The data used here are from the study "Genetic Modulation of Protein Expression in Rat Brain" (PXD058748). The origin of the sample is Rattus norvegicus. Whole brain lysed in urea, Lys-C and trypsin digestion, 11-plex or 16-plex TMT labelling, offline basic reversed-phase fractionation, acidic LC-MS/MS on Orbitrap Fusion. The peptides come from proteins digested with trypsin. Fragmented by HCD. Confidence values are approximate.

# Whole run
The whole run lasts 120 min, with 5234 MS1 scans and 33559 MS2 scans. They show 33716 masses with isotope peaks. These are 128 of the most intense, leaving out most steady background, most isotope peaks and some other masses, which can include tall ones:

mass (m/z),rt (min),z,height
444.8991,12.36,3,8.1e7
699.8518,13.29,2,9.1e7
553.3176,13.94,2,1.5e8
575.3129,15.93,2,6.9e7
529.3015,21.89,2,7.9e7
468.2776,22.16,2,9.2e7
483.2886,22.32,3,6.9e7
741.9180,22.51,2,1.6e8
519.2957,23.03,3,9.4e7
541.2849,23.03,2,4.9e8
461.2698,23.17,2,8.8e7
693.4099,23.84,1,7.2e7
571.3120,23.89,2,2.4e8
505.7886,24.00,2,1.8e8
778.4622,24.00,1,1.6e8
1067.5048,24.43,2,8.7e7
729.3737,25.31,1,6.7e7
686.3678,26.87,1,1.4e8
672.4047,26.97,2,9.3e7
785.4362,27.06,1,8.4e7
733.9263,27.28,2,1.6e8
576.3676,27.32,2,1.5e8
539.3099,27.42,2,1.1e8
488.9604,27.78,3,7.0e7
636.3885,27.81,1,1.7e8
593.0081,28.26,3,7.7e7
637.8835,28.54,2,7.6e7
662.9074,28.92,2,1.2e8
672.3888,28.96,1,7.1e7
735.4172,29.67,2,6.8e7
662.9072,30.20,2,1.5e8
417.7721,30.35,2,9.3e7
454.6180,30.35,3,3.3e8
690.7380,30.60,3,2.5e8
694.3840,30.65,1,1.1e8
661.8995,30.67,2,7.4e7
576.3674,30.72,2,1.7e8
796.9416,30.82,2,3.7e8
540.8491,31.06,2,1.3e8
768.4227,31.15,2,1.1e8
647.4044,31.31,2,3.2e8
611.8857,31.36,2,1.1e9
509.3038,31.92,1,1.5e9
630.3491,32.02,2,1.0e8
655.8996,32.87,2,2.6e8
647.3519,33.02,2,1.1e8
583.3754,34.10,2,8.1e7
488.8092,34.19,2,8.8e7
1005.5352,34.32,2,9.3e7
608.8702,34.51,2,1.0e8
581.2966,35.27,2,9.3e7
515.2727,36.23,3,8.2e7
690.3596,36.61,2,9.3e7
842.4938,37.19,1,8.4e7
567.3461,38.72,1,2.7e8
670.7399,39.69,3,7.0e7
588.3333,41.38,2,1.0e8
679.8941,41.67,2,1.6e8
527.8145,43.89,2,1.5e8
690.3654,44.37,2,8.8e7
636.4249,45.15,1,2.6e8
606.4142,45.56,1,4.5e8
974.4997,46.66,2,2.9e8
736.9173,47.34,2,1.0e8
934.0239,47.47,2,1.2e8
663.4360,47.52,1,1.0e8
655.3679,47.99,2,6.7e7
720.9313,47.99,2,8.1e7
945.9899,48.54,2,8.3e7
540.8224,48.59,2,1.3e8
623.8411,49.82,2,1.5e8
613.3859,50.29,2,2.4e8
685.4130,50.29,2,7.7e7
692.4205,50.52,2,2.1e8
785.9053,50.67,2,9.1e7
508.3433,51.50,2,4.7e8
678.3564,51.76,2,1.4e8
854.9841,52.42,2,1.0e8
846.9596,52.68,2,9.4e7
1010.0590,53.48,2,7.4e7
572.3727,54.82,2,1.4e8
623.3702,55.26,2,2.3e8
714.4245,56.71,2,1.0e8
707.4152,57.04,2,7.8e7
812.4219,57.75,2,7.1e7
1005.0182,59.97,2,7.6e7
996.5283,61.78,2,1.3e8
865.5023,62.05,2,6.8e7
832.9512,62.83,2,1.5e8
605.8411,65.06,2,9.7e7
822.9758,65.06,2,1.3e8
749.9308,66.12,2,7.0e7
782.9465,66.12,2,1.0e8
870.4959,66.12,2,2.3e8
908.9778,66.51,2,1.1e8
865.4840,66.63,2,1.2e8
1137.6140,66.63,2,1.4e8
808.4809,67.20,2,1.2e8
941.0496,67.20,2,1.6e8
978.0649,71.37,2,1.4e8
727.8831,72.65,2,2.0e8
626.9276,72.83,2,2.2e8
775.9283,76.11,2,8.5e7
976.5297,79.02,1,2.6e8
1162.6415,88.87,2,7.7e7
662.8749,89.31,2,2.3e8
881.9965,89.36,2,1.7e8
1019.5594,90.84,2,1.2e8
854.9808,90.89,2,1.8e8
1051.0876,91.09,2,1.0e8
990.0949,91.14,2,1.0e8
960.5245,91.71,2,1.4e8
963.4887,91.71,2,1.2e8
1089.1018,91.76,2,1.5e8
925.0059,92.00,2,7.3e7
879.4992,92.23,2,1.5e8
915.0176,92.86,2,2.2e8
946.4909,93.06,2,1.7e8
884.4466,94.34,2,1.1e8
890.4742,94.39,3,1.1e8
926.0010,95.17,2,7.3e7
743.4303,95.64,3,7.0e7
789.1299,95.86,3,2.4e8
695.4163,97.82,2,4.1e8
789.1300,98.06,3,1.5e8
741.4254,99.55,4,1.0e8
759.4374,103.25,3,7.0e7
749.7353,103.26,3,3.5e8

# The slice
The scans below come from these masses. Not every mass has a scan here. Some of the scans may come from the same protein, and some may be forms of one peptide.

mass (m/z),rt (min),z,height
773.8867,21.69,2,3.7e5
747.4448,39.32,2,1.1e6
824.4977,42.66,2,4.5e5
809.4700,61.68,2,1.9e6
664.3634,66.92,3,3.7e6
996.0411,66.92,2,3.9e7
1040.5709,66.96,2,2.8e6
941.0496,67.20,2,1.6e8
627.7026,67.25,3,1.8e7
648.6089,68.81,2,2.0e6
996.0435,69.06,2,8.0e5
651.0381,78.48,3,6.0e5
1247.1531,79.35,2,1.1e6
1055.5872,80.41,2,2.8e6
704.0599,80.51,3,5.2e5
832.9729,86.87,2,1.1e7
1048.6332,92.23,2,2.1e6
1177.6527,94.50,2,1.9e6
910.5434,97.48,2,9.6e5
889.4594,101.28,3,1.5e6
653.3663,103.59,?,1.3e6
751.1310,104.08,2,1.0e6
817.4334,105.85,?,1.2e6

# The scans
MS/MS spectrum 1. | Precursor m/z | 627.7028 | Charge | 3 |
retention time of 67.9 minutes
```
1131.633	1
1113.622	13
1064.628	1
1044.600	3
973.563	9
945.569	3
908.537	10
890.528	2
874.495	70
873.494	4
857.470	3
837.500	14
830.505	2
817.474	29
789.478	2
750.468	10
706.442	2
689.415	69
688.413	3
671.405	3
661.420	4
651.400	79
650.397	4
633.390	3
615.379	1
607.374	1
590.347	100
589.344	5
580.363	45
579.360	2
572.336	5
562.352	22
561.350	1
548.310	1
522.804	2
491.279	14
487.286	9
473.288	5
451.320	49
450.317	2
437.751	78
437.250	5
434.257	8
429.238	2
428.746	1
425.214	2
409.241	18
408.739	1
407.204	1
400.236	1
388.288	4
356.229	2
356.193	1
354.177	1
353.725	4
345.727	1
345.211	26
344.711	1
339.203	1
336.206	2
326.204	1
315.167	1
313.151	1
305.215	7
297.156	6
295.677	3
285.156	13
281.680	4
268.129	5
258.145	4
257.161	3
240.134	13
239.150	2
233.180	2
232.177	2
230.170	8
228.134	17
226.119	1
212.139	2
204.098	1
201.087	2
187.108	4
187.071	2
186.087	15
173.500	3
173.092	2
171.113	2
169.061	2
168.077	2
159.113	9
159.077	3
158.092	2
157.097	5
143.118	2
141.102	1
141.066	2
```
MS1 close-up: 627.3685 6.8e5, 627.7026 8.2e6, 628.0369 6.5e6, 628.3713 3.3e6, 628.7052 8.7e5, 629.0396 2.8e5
Labelled peaks:
451.320  y1 +K(tmtpro)
580.363  y2 +E
651.400  y3 +A
326.204  y3++
750.468  y4 +V
837.500  y5 +S
908.537  y6 +A
1064.628  y8 +GV
434.257  b1 +(tmtpro)-E
491.279  b2 +G
590.347  b3 +V
689.415  b4 +V
817.474  b5 +Q
874.495  b6 +G
973.563  b7 +V
1044.600  b8 +A
1131.633  b9 +S
281.680  y2-H2O++
633.390  y3-H2O
890.528  y6-H2O
572.336  b3-H2O
671.405  b4-H2O
857.470  b6-NH3
1113.622  b9-H2O
562.352  a3
661.420  a4
789.478  a5
945.569  a7
141.066  internal AS-H2O
143.118  internal VA-CO
157.097  internal GV
158.092  internal QG-CO
159.077  internal AS
159.113  internal SV-CO
171.113  internal VA
173.092  internal AE-CO
186.087  internal QG
187.108  internal SV
201.087  internal AE
228.134  internal VQ
240.134  internal VAS-H2O
258.145  internal VAS
285.156  internal VQG
315.167  internal GVAS
356.193  internal QGVA
305.215  tag ion
Sequences that fit: {"(tmtpro)-EGVVQGVASVAEK(tmtpro)": 0.99}
From: Beta-synuclein (Sncb, Q63754)

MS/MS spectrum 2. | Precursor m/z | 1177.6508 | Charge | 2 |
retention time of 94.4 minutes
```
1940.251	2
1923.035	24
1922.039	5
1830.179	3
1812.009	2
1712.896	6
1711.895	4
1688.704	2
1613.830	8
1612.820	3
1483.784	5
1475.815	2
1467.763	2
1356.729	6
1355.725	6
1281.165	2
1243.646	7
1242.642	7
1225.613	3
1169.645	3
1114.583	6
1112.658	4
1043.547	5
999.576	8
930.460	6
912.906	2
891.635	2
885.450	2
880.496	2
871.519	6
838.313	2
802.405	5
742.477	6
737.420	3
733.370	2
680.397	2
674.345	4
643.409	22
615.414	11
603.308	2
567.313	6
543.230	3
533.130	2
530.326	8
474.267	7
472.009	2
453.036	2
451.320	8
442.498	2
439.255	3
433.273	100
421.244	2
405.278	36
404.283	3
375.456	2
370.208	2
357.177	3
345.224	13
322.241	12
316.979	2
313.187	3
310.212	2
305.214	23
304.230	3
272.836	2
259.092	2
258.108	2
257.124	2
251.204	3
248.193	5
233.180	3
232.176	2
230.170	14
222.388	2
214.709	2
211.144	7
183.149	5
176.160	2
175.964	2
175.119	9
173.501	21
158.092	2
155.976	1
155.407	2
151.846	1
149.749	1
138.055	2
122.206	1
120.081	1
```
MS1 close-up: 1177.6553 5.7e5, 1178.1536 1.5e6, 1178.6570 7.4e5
Labelled peaks:
175.119  y1 +R
345.224  y3 +GL
474.267  y4 +E
603.308  y5 +E
674.345  y6 +A
802.405  y7 +Q
930.460  y8 +Q
1043.547  y9 +I
1114.583  y10 +A
1242.642  y11 +Q
1355.725  y12 +I
1483.784  y13 +Q
1612.820  y14 +E
1711.895  y15 +V
1922.039  y17 +PI
433.273  b1 +(tmtpro)-Q
530.326  b2 +P
643.409  b3 +I
742.477  b4 +V
871.519  b5 +E
999.576  b6 +Q
1112.658  b7 +I
158.092  y1-NH3
1225.613  y11-NH3
405.278  a1
615.414  a3
183.149  internal PI-CO
211.144  internal PI
257.124  internal QQ
258.108  internal EQ
259.092  internal EE
310.212  internal PIV
313.187  internal IQA
357.177  internal VEQ
370.208  internal QIQ
439.255  internal PIVE
567.313  internal PIVEQ
680.397  internal PIVEQI
305.214  tag ion
1243.646  y11 M+1
1356.729  y12 M+1
1712.896  y15 M+1
Sequences that fit: {"(tmtpro)-QPIVEQIQAIQQAEEGLR": 0.99}
From: Spectrin repeat containing nuclear envelope protein 1 (Syne1, A0ABK0LEP2)

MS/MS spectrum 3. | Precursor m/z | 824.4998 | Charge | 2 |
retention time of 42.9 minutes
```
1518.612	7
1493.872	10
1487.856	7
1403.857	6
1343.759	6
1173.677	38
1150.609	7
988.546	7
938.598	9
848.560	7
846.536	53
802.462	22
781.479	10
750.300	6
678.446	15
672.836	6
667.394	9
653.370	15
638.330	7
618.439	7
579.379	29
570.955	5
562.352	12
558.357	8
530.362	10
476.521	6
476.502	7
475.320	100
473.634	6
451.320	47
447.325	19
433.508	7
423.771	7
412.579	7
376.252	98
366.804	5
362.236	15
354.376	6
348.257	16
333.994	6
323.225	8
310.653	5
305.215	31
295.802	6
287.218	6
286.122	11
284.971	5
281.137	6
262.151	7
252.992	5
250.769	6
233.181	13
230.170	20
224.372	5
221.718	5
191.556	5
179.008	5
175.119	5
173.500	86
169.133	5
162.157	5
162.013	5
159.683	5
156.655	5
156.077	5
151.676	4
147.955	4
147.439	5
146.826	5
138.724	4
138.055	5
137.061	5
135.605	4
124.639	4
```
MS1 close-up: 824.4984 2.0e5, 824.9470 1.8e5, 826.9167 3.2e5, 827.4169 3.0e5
Labelled peaks:
451.320  y1 +K(tmtpro)
579.379  y2 +Q
678.446  y3 +V
846.536  y5 +PA
423.771  y5++
1173.677  y8 +PTE
376.252  b1 +(tmtpro)-A
475.320  b2 +V
802.462  b5 +PTE
562.352  y2-NH3
348.257  a1
447.325  a2
305.215  tag ion
Sequences that fit: {"(tmtpro)-AVPTEPAVQK(tmtpro)": 0.98}
From: Adenosine 3'-phospho 5'-phosphosulfate transporter 1 (Slc35b2, F7FLA1)

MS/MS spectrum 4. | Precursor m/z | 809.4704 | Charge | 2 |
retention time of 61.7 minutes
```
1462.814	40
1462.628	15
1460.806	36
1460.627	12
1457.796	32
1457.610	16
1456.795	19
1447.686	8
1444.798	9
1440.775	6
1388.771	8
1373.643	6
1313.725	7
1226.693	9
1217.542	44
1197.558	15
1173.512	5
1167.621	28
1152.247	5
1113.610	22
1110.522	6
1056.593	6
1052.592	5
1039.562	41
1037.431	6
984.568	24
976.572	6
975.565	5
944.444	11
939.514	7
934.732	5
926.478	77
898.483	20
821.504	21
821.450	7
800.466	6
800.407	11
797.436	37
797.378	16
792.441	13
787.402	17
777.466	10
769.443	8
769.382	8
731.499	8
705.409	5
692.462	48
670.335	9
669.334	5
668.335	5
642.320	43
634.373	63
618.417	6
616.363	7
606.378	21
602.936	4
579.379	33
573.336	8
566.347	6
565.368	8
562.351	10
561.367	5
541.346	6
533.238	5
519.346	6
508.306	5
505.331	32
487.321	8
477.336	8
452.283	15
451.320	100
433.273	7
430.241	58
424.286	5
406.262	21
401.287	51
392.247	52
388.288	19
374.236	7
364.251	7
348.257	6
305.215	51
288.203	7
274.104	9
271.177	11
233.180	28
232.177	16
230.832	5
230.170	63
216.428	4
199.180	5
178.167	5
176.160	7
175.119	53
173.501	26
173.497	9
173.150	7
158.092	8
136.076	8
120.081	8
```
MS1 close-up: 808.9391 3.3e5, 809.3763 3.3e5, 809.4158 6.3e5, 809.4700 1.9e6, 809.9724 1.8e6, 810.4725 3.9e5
Labelled peaks:
451.320  y1 +K(tmtpro)
579.379  y2 +Q
692.462  y3 +L
821.504  y4 +E
984.568  y5 +Y
1113.610  y6 +E
1226.693  y7 +L
392.247  b1 +(tmtpro)-S
505.331  b2 +L
634.373  b3 +E
797.436  b4 +Y
926.478  b5 +E
1039.562  b6 +L
1167.621  b7 +Q
561.367  y2-H2O
562.351  y2-NH3
487.321  b2-H2O
616.363  b3-H2O
364.251  a1
477.336  a2
606.378  a3
769.443  a4
898.483  a5
800.466  precursor-H2O++
136.076  imm(Y)
305.215  tag ion
Sequences that fit: {"(tmtpro)-SLEYELQK(tmtpro)": 0.99}
From: Spectrin repeat containing nuclear envelope protein 1 (Syne1, A0ABK0LEP2)

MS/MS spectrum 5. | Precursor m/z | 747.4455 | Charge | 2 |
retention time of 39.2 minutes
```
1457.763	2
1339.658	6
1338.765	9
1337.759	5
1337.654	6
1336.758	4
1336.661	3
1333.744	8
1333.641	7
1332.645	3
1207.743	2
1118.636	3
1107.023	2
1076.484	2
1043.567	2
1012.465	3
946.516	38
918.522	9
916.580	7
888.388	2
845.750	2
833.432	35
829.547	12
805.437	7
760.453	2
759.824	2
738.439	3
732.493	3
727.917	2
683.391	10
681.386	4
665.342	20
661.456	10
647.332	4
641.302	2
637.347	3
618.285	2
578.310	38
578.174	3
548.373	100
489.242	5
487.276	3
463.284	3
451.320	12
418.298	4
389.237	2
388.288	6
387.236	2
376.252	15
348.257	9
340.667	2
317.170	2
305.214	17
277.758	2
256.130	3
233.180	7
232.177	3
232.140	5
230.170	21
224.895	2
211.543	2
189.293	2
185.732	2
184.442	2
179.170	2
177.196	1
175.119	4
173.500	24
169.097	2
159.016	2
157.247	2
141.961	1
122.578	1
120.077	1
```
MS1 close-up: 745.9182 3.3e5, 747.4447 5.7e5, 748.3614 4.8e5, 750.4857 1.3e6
Labelled peaks:
451.320  y1 +K(tmtpro)
548.373  y2 +P
661.456  y3 +L
1118.636  y7
376.252  b1 +(tmtpro)-A
833.432  b5
946.516  b6 +L
1043.567  b7 +P
348.257  a1
463.284  a2
805.437  a5
918.522  a6
738.439  precursor-H2O++
305.214  tag ion
Sequences that fit: {"(tmtpro)-ADIDNLPK(tmtpro)": 0.80, "anything else": 0.20}
From: RCG48740, isoform CRA_b (Nap1l1, A6IGG8), if the peptide is right

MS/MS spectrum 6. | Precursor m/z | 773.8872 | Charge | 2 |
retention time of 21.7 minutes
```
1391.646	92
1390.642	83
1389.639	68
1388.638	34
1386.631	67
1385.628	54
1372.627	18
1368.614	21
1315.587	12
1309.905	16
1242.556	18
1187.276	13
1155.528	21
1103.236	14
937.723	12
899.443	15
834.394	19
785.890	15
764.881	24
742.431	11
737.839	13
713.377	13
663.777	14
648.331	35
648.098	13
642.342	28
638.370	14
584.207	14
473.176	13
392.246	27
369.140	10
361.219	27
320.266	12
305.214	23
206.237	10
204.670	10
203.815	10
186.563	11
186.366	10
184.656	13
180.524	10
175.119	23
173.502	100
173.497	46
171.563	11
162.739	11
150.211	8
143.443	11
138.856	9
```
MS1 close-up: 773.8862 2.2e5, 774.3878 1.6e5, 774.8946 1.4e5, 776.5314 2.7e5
Labelled peaks:
175.119  y1 +R
361.219  y3 +VS
648.331  y6 +ASE
834.394  y8 +GE
1155.528  y11 +YSA
392.246  b1 +(tmtpro)-S
642.342  b3 +YS
713.377  b4 +A
899.443  b6 +GE
764.881  precursor-H2O++
305.214  tag ion
Sequences that fit: {"(tmtpro)-SYSAGEASEVSR": 0.99}
From: HECT-type E3 ubiquitin transferase (Hecw1, A6K9C4)

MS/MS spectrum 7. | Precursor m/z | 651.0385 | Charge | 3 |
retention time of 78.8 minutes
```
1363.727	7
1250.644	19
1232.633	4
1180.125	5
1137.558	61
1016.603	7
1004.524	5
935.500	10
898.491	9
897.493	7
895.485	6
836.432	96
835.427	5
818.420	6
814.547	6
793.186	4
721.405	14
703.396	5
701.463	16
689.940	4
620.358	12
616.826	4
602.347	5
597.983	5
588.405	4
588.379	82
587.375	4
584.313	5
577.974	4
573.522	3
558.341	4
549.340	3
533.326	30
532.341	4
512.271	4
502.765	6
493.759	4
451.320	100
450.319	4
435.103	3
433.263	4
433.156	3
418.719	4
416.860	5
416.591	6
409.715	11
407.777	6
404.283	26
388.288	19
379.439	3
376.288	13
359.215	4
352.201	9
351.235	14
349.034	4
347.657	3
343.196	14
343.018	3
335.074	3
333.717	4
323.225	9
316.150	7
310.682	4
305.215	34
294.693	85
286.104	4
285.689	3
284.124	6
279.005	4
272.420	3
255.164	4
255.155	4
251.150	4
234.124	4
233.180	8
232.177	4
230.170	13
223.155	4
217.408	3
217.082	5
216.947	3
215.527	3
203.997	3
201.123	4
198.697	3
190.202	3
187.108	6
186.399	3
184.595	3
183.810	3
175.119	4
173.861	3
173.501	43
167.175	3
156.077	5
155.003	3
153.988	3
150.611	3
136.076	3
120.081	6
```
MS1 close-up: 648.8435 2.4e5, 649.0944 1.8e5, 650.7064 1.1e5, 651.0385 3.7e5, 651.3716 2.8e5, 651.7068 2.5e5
Labelled peaks:
451.320  y1 +K(tmtpro)
588.379  y2 +H
294.693  y2++
701.463  y3 +L
351.235  y3++
814.547  y4 +L
407.777  y4++
1016.603  y6 +SD
558.341  y7++ +V
404.283  b1 +(tmtpro)-V
533.326  b2 +E
620.358  b3 +S
721.405  b4 +T
836.432  b5 +D
935.500  b6 +V
1137.558  b8 +SD
1250.644  b9 +L
1363.727  b10 +L
549.340  y7-H2O++
602.347  b3-H2O
703.396  b4-H2O
818.420  b5-H2O
1004.524  b7-H2O
1232.633  b9-H2O
376.288  a1
187.108  internal VS
217.082  internal ES
223.155  internal LH-CO
251.150  internal LH
316.150  internal TDV
433.156  internal ESTD
305.215  tag ion
Sequences that fit: {"(tmtpro)-VESTDVSDLLHK(tmtpro)": 0.99}
From: Proteasome subunit beta type-8 (Psmb8, P28064)

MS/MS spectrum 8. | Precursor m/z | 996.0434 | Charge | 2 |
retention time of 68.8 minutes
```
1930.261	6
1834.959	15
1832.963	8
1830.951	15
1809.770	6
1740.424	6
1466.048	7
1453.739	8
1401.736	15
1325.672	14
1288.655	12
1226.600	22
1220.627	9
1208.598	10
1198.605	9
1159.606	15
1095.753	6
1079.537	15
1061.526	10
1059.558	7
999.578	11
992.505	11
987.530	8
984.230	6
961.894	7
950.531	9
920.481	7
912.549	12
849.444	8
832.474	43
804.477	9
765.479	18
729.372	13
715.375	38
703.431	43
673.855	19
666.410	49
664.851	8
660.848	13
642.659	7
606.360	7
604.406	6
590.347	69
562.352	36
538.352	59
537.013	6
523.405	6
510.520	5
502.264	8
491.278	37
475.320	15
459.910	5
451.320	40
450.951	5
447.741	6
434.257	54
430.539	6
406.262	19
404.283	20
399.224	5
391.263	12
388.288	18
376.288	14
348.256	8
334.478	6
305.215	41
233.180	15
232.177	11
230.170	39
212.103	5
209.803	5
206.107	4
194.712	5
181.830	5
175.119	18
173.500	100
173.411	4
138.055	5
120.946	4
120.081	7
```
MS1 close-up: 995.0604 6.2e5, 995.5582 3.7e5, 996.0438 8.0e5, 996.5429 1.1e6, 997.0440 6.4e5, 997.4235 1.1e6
Labelled peaks:
451.320  y1 +K(tmtpro)
538.352  y2 +S
666.410  y3 +Q
765.479  y4 +V
912.549  y5 +F
999.578  y6 +S
1159.606  y7 +C(cam)
1288.655  y8 +E
1401.736  y9 +I
434.257  b1 +(tmtpro)-E
491.278  b2 +G
590.347  b3 +V
703.431  b4 +I
832.474  b5 +E
992.505  b6 +C(cam)
1079.537  b7 +S
1226.600  b8 +F
1325.672  b9 +V
1453.739  b10 +Q
1061.526  b7-H2O
1208.598  b8-H2O
406.262  a1
562.352  a3
804.477  a5
1198.605  a8
987.530  precursor-NH3++
399.224  internal GVIE
120.081  imm(F)
305.215  tag ion
Sequences that fit: {"(tmtpro)-EGVIEC(cam)SFVQSK(tmtpro)": 0.99}
From: Malate dehydrogenase, mitochondrial (Mdh2, P04636)

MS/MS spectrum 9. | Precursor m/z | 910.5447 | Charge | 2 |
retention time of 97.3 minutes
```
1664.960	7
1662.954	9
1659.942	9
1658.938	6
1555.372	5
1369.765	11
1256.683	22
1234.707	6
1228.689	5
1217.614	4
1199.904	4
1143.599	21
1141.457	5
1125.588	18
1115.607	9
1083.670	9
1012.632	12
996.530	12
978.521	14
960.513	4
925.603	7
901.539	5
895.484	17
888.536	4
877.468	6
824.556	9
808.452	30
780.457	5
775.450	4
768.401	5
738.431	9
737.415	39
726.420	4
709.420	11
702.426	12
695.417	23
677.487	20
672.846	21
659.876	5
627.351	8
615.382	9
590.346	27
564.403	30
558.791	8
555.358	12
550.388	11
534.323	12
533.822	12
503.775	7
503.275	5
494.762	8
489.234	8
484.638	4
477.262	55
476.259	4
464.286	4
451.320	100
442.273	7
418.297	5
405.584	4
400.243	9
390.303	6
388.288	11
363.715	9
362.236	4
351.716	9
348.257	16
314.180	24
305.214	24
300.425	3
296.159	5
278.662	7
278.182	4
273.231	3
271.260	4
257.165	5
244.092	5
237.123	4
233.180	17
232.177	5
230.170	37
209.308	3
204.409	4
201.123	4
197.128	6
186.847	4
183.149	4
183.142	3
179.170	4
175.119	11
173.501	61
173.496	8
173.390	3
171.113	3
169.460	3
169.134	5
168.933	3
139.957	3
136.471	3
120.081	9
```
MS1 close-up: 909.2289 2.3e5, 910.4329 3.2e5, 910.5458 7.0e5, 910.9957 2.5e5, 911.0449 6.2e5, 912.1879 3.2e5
Labelled peaks:
451.320  y1 +K(tmtpro)
564.403  y2 +I
677.487  y3 +L
824.556  y4 +F
925.603  y5 +T
1012.632  y6 +S
1083.670  y7 +A
362.236  b1 +(tmtpro)-G
477.262  b2 +D
590.346  b3 +L
737.415  b4 +F
808.452  b5 +A
895.484  b6 +S
996.530  b7 +T
1143.599  b8 +F
1256.683  b9 +L
1369.765  b10 +I
533.822  y7-NH3++
877.468  b6-H2O
978.521  b7-H2O
1125.588  b8-H2O
709.420  a4
780.457  a5
1115.607  a8
1228.689  a9
901.539  precursor-H2O++
120.081  imm(F)
305.214  tag ion
534.323  y7-NH3++ M+1
Sequences that fit: {"(tmtpro)-GDLFASTFLIK(tmtpro)": 0.99}
From: Ankyrin repeat and FYVE domain containing 1 (Ankfy1, A0A8I5Y6Q8)

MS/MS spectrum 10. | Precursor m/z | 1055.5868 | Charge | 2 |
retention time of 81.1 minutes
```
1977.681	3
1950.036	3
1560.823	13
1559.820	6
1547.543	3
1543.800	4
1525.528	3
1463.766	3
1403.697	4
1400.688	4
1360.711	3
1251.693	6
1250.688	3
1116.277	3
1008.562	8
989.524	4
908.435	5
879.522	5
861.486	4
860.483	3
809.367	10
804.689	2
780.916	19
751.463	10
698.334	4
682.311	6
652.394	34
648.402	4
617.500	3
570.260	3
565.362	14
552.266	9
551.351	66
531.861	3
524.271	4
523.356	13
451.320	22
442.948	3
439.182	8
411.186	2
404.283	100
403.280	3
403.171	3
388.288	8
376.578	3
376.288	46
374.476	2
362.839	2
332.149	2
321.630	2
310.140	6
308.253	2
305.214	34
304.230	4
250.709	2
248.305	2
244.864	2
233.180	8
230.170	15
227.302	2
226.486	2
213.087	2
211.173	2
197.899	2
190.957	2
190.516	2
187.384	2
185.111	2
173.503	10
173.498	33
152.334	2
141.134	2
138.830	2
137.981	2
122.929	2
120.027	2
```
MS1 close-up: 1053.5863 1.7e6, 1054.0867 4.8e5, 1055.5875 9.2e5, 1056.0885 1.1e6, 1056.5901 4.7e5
Labelled peaks:
451.320  y1 +K(tmtpro)
565.362  y2 +N
652.394  y3 +S
751.463  y4 +V
879.522  y5 +Q
1008.562  y6 +E
1250.688  y8 +EI
1559.820  y11 +PPD
404.283  b1 +(tmtpro)-V
551.351  b2 +F
648.402  b3 +P
860.483  b5 +PD
989.524  b6 +E
376.288  a1
523.356  a2
213.087  internal PD
310.140  internal PPD
439.182  internal PPDE
552.266  internal PPDEI
305.214  tag ion
Sequences that fit: {"(tmtpro)-VFPPDEIEQVSNK(tmtpro)": 0.99}
From: Mitochondrial carrier homolog 1 (Mtch1, B0BN30)

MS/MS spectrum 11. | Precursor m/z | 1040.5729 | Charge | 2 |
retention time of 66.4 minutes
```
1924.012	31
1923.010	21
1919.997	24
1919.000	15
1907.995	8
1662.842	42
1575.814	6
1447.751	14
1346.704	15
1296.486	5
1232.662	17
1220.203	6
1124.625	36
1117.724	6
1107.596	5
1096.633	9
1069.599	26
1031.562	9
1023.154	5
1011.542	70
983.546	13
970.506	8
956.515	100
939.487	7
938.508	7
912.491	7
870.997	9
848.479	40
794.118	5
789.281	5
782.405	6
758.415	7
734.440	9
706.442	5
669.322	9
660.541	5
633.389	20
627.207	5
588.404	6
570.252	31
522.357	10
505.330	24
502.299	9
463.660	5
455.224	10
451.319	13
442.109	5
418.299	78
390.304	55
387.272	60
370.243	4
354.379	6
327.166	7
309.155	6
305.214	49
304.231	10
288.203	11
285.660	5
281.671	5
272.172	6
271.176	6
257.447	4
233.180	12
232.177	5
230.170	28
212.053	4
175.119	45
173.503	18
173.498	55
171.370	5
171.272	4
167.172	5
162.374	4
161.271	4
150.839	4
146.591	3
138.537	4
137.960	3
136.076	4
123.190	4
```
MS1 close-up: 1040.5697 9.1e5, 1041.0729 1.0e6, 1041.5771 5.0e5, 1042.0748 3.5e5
Labelled peaks:
175.119  y1 +R
288.203  y2 +L
387.272  y3 +V
502.299  y4 +D
758.415  y6 +QQ
956.515  y8 +PT
1069.599  y9 +I
1232.662  y10 +Y
1346.704  y11 +N
1447.751  y12 +T
1575.814  y13 +Q
1662.842  y14 +S
418.299  b1 +(tmtpro)-I
505.330  b2 +S
633.389  b3 +Q
734.440  b4 +T
848.479  b5 +N
1011.542  b6 +Y
1124.625  b7 +I
271.176  y2-NH3
370.243  y3-NH3
938.508  y8-H2O
939.487  y8-NH3
1107.596  b7-NH3
390.304  a1
706.442  a4
983.546  a6
1096.633  a7
1031.562  precursor-H2O++
309.155  internal PTQ-H2O
327.166  internal PTQ
455.224  internal PTQQ
570.252  internal PTQQD
669.322  internal PTQQDV
136.076  imm(Y)
305.214  tag ion
Sequences that fit: {"(tmtpro)-ISQTNYIPTQQDVLR": 0.99}
From: Guanine nucleotide-binding protein G(i) subunit alpha-3 (Gnai3, P08753)

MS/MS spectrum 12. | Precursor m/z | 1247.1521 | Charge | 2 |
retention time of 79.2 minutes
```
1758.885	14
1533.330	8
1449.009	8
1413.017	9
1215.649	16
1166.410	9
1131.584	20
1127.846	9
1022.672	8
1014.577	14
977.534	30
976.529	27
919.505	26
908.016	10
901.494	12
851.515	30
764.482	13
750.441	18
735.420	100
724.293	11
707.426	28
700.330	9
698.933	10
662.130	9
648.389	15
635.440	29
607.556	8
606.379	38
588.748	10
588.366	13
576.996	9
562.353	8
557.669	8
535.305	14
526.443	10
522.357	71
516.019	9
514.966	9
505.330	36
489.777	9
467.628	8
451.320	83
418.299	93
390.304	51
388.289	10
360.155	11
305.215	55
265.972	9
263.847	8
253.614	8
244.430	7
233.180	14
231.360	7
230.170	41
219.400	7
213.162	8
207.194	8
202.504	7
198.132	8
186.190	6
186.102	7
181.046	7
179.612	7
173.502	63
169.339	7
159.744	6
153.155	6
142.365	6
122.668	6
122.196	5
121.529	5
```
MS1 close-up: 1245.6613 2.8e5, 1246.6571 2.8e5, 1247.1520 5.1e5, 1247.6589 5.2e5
Labelled peaks:
451.320  y1 +K(tmtpro)
522.357  y2 +A
635.440  y3 +I
764.482  y4 +E
851.515  y5 +S
1014.577  y6 +Y
1215.649  y8 +SN
1758.885  y13
418.299  b1 +(tmtpro)-L
505.330  b2 +S
606.379  b3 +T
735.420  b4 +E
919.505  b6 +PS
1131.584  b8 +PD
588.366  b3-H2O
901.494  b6-H2O
390.304  a1
707.426  a4
360.155  internal PDF
724.293  internal PDFSNY
305.215  tag ion
Sequences that fit: {"(tmtpro)-LSTEPSPDFSNYSEIAK(tmtpro)": 0.99}
From: Reticulon-4 (Rtn4, Q9JK11)

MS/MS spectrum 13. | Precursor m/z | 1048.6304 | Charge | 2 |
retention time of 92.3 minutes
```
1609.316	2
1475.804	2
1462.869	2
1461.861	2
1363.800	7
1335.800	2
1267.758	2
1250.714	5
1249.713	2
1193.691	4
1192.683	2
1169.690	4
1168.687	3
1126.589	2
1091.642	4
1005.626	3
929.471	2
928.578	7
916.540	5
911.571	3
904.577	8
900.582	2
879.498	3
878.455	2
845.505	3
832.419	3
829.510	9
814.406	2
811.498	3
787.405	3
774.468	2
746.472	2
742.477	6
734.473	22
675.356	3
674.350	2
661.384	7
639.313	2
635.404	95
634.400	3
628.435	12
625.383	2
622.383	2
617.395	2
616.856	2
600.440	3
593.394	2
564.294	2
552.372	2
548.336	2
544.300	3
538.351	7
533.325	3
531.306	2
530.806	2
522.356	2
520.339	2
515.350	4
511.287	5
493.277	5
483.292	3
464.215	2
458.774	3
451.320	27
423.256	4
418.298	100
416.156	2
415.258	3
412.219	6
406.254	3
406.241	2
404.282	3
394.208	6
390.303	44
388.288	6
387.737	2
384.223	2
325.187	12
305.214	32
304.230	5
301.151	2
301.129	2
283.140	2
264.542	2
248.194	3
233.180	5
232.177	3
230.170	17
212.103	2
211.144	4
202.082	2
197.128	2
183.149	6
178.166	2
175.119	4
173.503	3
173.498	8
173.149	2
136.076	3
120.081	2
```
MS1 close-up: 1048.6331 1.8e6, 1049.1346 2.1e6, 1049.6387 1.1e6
Labelled peaks:
451.320  y1 +K(tmtpro)
538.351  y2 +S
635.404  y3 +P
734.473  y4 +V
904.577  y6 +GI
1005.626  y7 +T
1168.687  y8 +Y
1267.758  y9 +V
418.298  b1 +(tmtpro)-L
515.350  b2 +P
628.435  b3 +I
742.477  b4 +N
829.510  b5 +S
928.578  b6 +V
1091.642  b7 +Y
1192.683  b8 +T
1249.713  b9 +G
1461.861  b11 +IV
520.339  y2-H2O
617.395  y3-H2O
625.383  y9-H2O++
811.498  b5-H2O
390.303  a1
600.440  a3
900.582  a6
183.149  internal PI-CO
197.128  internal VP
202.082  internal NS
211.144  internal PI
283.140  internal NSV-H2O
301.151  internal NSV
325.187  internal PIN
412.219  internal PINS
464.215  internal NSVY
511.287  internal PINSV
674.350  internal PINSVY
136.076  imm(Y)
305.214  tag ion
1169.690  y8 M+1
1462.869  b11 M+1
Sequences that fit: {"(tmtpro)-LPINSVYTGIVPSK(tmtpro)": 0.99}
From: Mitochondrial antiviral-signaling protein (Mavs, Q66HG9)

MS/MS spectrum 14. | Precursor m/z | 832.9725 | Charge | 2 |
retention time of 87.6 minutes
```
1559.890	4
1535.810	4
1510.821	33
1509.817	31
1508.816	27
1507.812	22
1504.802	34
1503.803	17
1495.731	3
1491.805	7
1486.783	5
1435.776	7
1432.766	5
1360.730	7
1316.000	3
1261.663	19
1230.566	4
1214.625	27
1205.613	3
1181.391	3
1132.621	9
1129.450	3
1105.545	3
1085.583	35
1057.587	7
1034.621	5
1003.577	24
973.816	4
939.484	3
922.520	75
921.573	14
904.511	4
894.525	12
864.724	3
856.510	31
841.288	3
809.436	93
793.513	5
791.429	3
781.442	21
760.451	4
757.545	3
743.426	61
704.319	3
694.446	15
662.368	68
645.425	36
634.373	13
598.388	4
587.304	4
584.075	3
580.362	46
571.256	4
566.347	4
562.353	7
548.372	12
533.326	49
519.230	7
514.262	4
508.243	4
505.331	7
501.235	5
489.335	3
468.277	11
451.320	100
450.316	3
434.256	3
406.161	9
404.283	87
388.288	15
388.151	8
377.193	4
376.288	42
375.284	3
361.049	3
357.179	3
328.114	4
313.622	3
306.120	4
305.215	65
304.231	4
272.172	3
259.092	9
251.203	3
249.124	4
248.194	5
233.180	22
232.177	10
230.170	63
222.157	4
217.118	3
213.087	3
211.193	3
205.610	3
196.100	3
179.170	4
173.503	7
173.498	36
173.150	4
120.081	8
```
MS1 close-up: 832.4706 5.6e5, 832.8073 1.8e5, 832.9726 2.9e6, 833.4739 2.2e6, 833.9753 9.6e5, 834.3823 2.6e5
Labelled peaks:
451.320  y1 +K(tmtpro)
580.362  y2 +E
743.426  y3 +Y
856.510  y4 +L
1003.577  y5 +F
1132.621  y6 +E
1261.663  y7 +E
404.283  b1 +(tmtpro)-V
533.326  b2 +E
662.368  b3 +E
809.436  b4 +F
922.520  b5 +L
1085.583  b6 +Y
1214.625  b7 +E
562.353  y2-H2O
791.429  b4-H2O
904.511  b5-H2O
376.288  a1
505.331  a2
634.373  a3
781.442  a4
894.525  a5
1057.587  a6
259.092  internal EE
388.151  internal EEF-H2O
406.161  internal EEF
120.081  imm(F)
305.215  tag ion
Sequences that fit: {"(tmtpro)-VEEFLYEK(tmtpro)": 0.99}
From: Endophilin-B2 (Sh3glb2, Q5PPJ9)

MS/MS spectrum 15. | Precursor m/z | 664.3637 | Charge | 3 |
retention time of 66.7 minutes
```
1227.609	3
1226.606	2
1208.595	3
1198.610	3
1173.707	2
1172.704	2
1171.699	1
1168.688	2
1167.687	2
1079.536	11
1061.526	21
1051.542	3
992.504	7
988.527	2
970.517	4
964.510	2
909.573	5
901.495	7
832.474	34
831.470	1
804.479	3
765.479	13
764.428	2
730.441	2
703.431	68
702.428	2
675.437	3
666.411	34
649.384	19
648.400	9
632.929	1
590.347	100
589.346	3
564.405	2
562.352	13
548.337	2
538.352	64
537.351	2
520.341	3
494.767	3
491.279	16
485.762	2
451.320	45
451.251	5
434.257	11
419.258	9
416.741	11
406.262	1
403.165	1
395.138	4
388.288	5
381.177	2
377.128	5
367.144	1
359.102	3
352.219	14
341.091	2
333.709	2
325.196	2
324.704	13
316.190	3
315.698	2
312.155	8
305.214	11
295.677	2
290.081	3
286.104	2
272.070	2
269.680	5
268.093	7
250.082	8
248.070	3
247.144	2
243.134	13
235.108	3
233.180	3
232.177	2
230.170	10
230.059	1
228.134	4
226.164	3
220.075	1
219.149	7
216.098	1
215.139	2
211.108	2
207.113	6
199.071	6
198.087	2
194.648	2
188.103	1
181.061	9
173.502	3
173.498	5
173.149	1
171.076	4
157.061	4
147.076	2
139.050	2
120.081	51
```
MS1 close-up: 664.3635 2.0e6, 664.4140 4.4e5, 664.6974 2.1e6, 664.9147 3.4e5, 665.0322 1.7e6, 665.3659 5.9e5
Same neutral mass as scan 8, at another charge, but 2 min earlier. The peaks in common include that scan's b5, b6, b7, b8, y1, y2, y3 and y4.
Labelled peaks:
451.320  y1 +K(tmtpro)
226.164  y1++
538.352  y2 +S
269.680  y2++
666.411  y3 +Q
333.709  y3++
765.479  y4 +V
434.257  b1 +(tmtpro)-E
491.279  b2 +G
590.347  b3 +V
703.431  b4 +I
832.474  b5 +E
992.504  b6 +C(cam)
1079.536  b7 +S
1226.606  b8 +F
520.341  y2-H2O
648.400  y3-H2O
649.384  y3-NH3
324.704  y3-H2O++
325.196  y3-NH3++
1061.526  b7-H2O
1208.595  b8-H2O
406.262  a1
562.352  a3
675.437  a4
804.479  a5
964.510  a6
1051.542  a7
1198.610  a8
188.103  internal QS-CO
198.087  internal QS-H2O
207.113  internal SF-CO
215.139  internal IE-CO
216.098  internal QS
219.149  internal FV-CO
220.075  internal C(cam)S-CO
228.134  internal VQ
230.059  internal C(cam)S-H2O
235.108  internal SF
243.134  internal IE
247.144  internal FV
248.070  internal C(cam)S
272.070  internal EC(cam)-H2O
290.081  internal EC(cam)
377.128  internal C(cam)SF-H2O
395.138  internal C(cam)SF
403.165  internal IEC(cam)
120.081  imm(F)
305.214  tag ion
1227.609  b8 M+1
Sequences that fit: {"(tmtpro)-EGVIEC(cam)SFVQSK(tmtpro)": 0.99}
From: Malate dehydrogenase, mitochondrial (Mdh2, P04636)

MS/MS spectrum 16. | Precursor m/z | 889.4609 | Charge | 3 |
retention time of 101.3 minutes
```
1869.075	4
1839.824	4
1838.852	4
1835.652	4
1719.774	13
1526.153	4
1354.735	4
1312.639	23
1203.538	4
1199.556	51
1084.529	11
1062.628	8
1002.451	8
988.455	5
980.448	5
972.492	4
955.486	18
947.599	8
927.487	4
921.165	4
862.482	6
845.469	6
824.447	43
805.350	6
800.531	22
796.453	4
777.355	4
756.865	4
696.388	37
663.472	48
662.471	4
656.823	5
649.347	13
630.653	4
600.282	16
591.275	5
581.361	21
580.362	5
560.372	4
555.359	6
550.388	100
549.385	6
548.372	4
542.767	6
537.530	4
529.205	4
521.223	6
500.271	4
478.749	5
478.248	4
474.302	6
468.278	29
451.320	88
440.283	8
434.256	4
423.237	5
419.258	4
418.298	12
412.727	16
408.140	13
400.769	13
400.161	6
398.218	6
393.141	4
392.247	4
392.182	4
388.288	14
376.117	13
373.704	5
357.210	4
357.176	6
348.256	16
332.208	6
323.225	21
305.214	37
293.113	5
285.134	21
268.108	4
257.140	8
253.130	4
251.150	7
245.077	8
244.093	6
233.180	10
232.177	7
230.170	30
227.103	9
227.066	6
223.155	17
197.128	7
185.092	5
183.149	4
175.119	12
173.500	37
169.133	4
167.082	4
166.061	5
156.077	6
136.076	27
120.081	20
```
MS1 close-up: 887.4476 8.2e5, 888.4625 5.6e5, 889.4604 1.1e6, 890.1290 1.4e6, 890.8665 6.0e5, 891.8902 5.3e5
Labelled peaks:
451.320  y1 +K(tmtpro)
550.388  y2 +V
663.472  y3 +I
800.531  y4 +H
400.769  y4++
947.599  y5 +F
474.302  y5++
1062.628  y6 +D
1354.735  y8 +YE
468.278  b1 +(tmtpro)-Y
581.361  b2 +L
696.388  b3 +D
824.447  b4 +Q
955.486  b5 +M
1084.529  b6 +E
1199.556  b7 +D
1312.639  b8 +L
1719.774  b11 +YED
1002.451  b13++ +FH
440.283  a1
796.453  a4
927.487  a5
223.155  internal HI-CO
227.066  internal ED-H2O
244.093  internal DQ
245.077  internal ED
251.150  internal HI
257.140  internal FH-CO
285.134  internal FH
293.113  internal YE
357.176  internal LDQ
376.117  internal MED
392.182  internal DLY
398.218  internal FHI
400.161  internal DFH
408.140  internal YED
521.223  internal EDLY
529.205  internal EDFH
120.081  imm(F)
136.076  imm(Y)
305.214  tag ion
Sequences that fit: {"(tmtpro)-YLDQMEDLYEDFHIVK(tmtpro)": 0.99}
From: ATPase Get3 (Get3, G3V9T7)

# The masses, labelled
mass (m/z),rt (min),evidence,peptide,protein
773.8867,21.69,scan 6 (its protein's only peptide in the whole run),(tmtpro)-SYSAGEASEVSR,Hecw1 (rests on one peptide)
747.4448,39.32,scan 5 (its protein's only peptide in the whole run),(tmtpro)-ADIDNLPK(tmtpro) (uncertain),"Nap1l1, if the peptide is right (rests on one peptide)"
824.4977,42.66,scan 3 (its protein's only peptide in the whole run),(tmtpro)-AVPTEPAVQK(tmtpro),Slc35b2 (rests on one peptide)
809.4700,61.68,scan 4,(tmtpro)-SLEYELQK(tmtpro),Syne1
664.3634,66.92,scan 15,(tmtpro)-EGVIEC(cam)SFVQSK(tmtpro),Mdh2
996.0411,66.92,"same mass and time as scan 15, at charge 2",(tmtpro)-EGVIEC(cam)SFVQSK(tmtpro),Mdh2
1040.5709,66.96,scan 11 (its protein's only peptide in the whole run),(tmtpro)-ISQTNYIPTQQDVLR,Gnai3 (rests on one peptide)
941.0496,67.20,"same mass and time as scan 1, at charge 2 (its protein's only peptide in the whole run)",(tmtpro)-EGVVQGVASVAEK(tmtpro),Sncb (rests on one peptide)
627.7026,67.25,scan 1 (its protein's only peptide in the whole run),(tmtpro)-EGVVQGVASVAEK(tmtpro),Sncb (rests on one peptide)
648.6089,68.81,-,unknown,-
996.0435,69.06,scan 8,(tmtpro)-EGVIEC(cam)SFVQSK(tmtpro),Mdh2
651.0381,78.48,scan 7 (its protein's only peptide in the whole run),(tmtpro)-VESTDVSDLLHK(tmtpro),Psmb8 (rests on one peptide)
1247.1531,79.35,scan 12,(tmtpro)-LSTEPSPDFSNYSEIAK(tmtpro),Rtn4
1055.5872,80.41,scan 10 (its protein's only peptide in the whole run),(tmtpro)-VFPPDEIEQVSNK(tmtpro),Mtch1 (rests on one peptide)
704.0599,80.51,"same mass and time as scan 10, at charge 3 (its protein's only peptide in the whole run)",(tmtpro)-VFPPDEIEQVSNK(tmtpro),Mtch1 (rests on one peptide)
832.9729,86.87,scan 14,(tmtpro)-VEEFLYEK(tmtpro),Sh3glb2
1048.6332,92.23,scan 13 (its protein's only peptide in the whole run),(tmtpro)-LPINSVYTGIVPSK(tmtpro),Mavs (rests on one peptide)
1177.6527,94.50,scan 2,(tmtpro)-QPIVEQIQAIQQAEEGLR,Syne1
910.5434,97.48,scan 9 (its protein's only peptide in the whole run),(tmtpro)-GDLFASTFLIK(tmtpro),Ankfy1 (rests on one peptide)
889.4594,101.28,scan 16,(tmtpro)-YLDQMEDLYEDFHIVK(tmtpro),Get3
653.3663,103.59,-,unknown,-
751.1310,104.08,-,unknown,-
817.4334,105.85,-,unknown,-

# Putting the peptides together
- Scans 2 and 4: 2 peptides of Spectrin repeat containing nuclear envelope protein 1 (Syne1, A0ABK0LEP2). These scans cover residues 4018-4025 and 6520-6537 of its 8820 residues.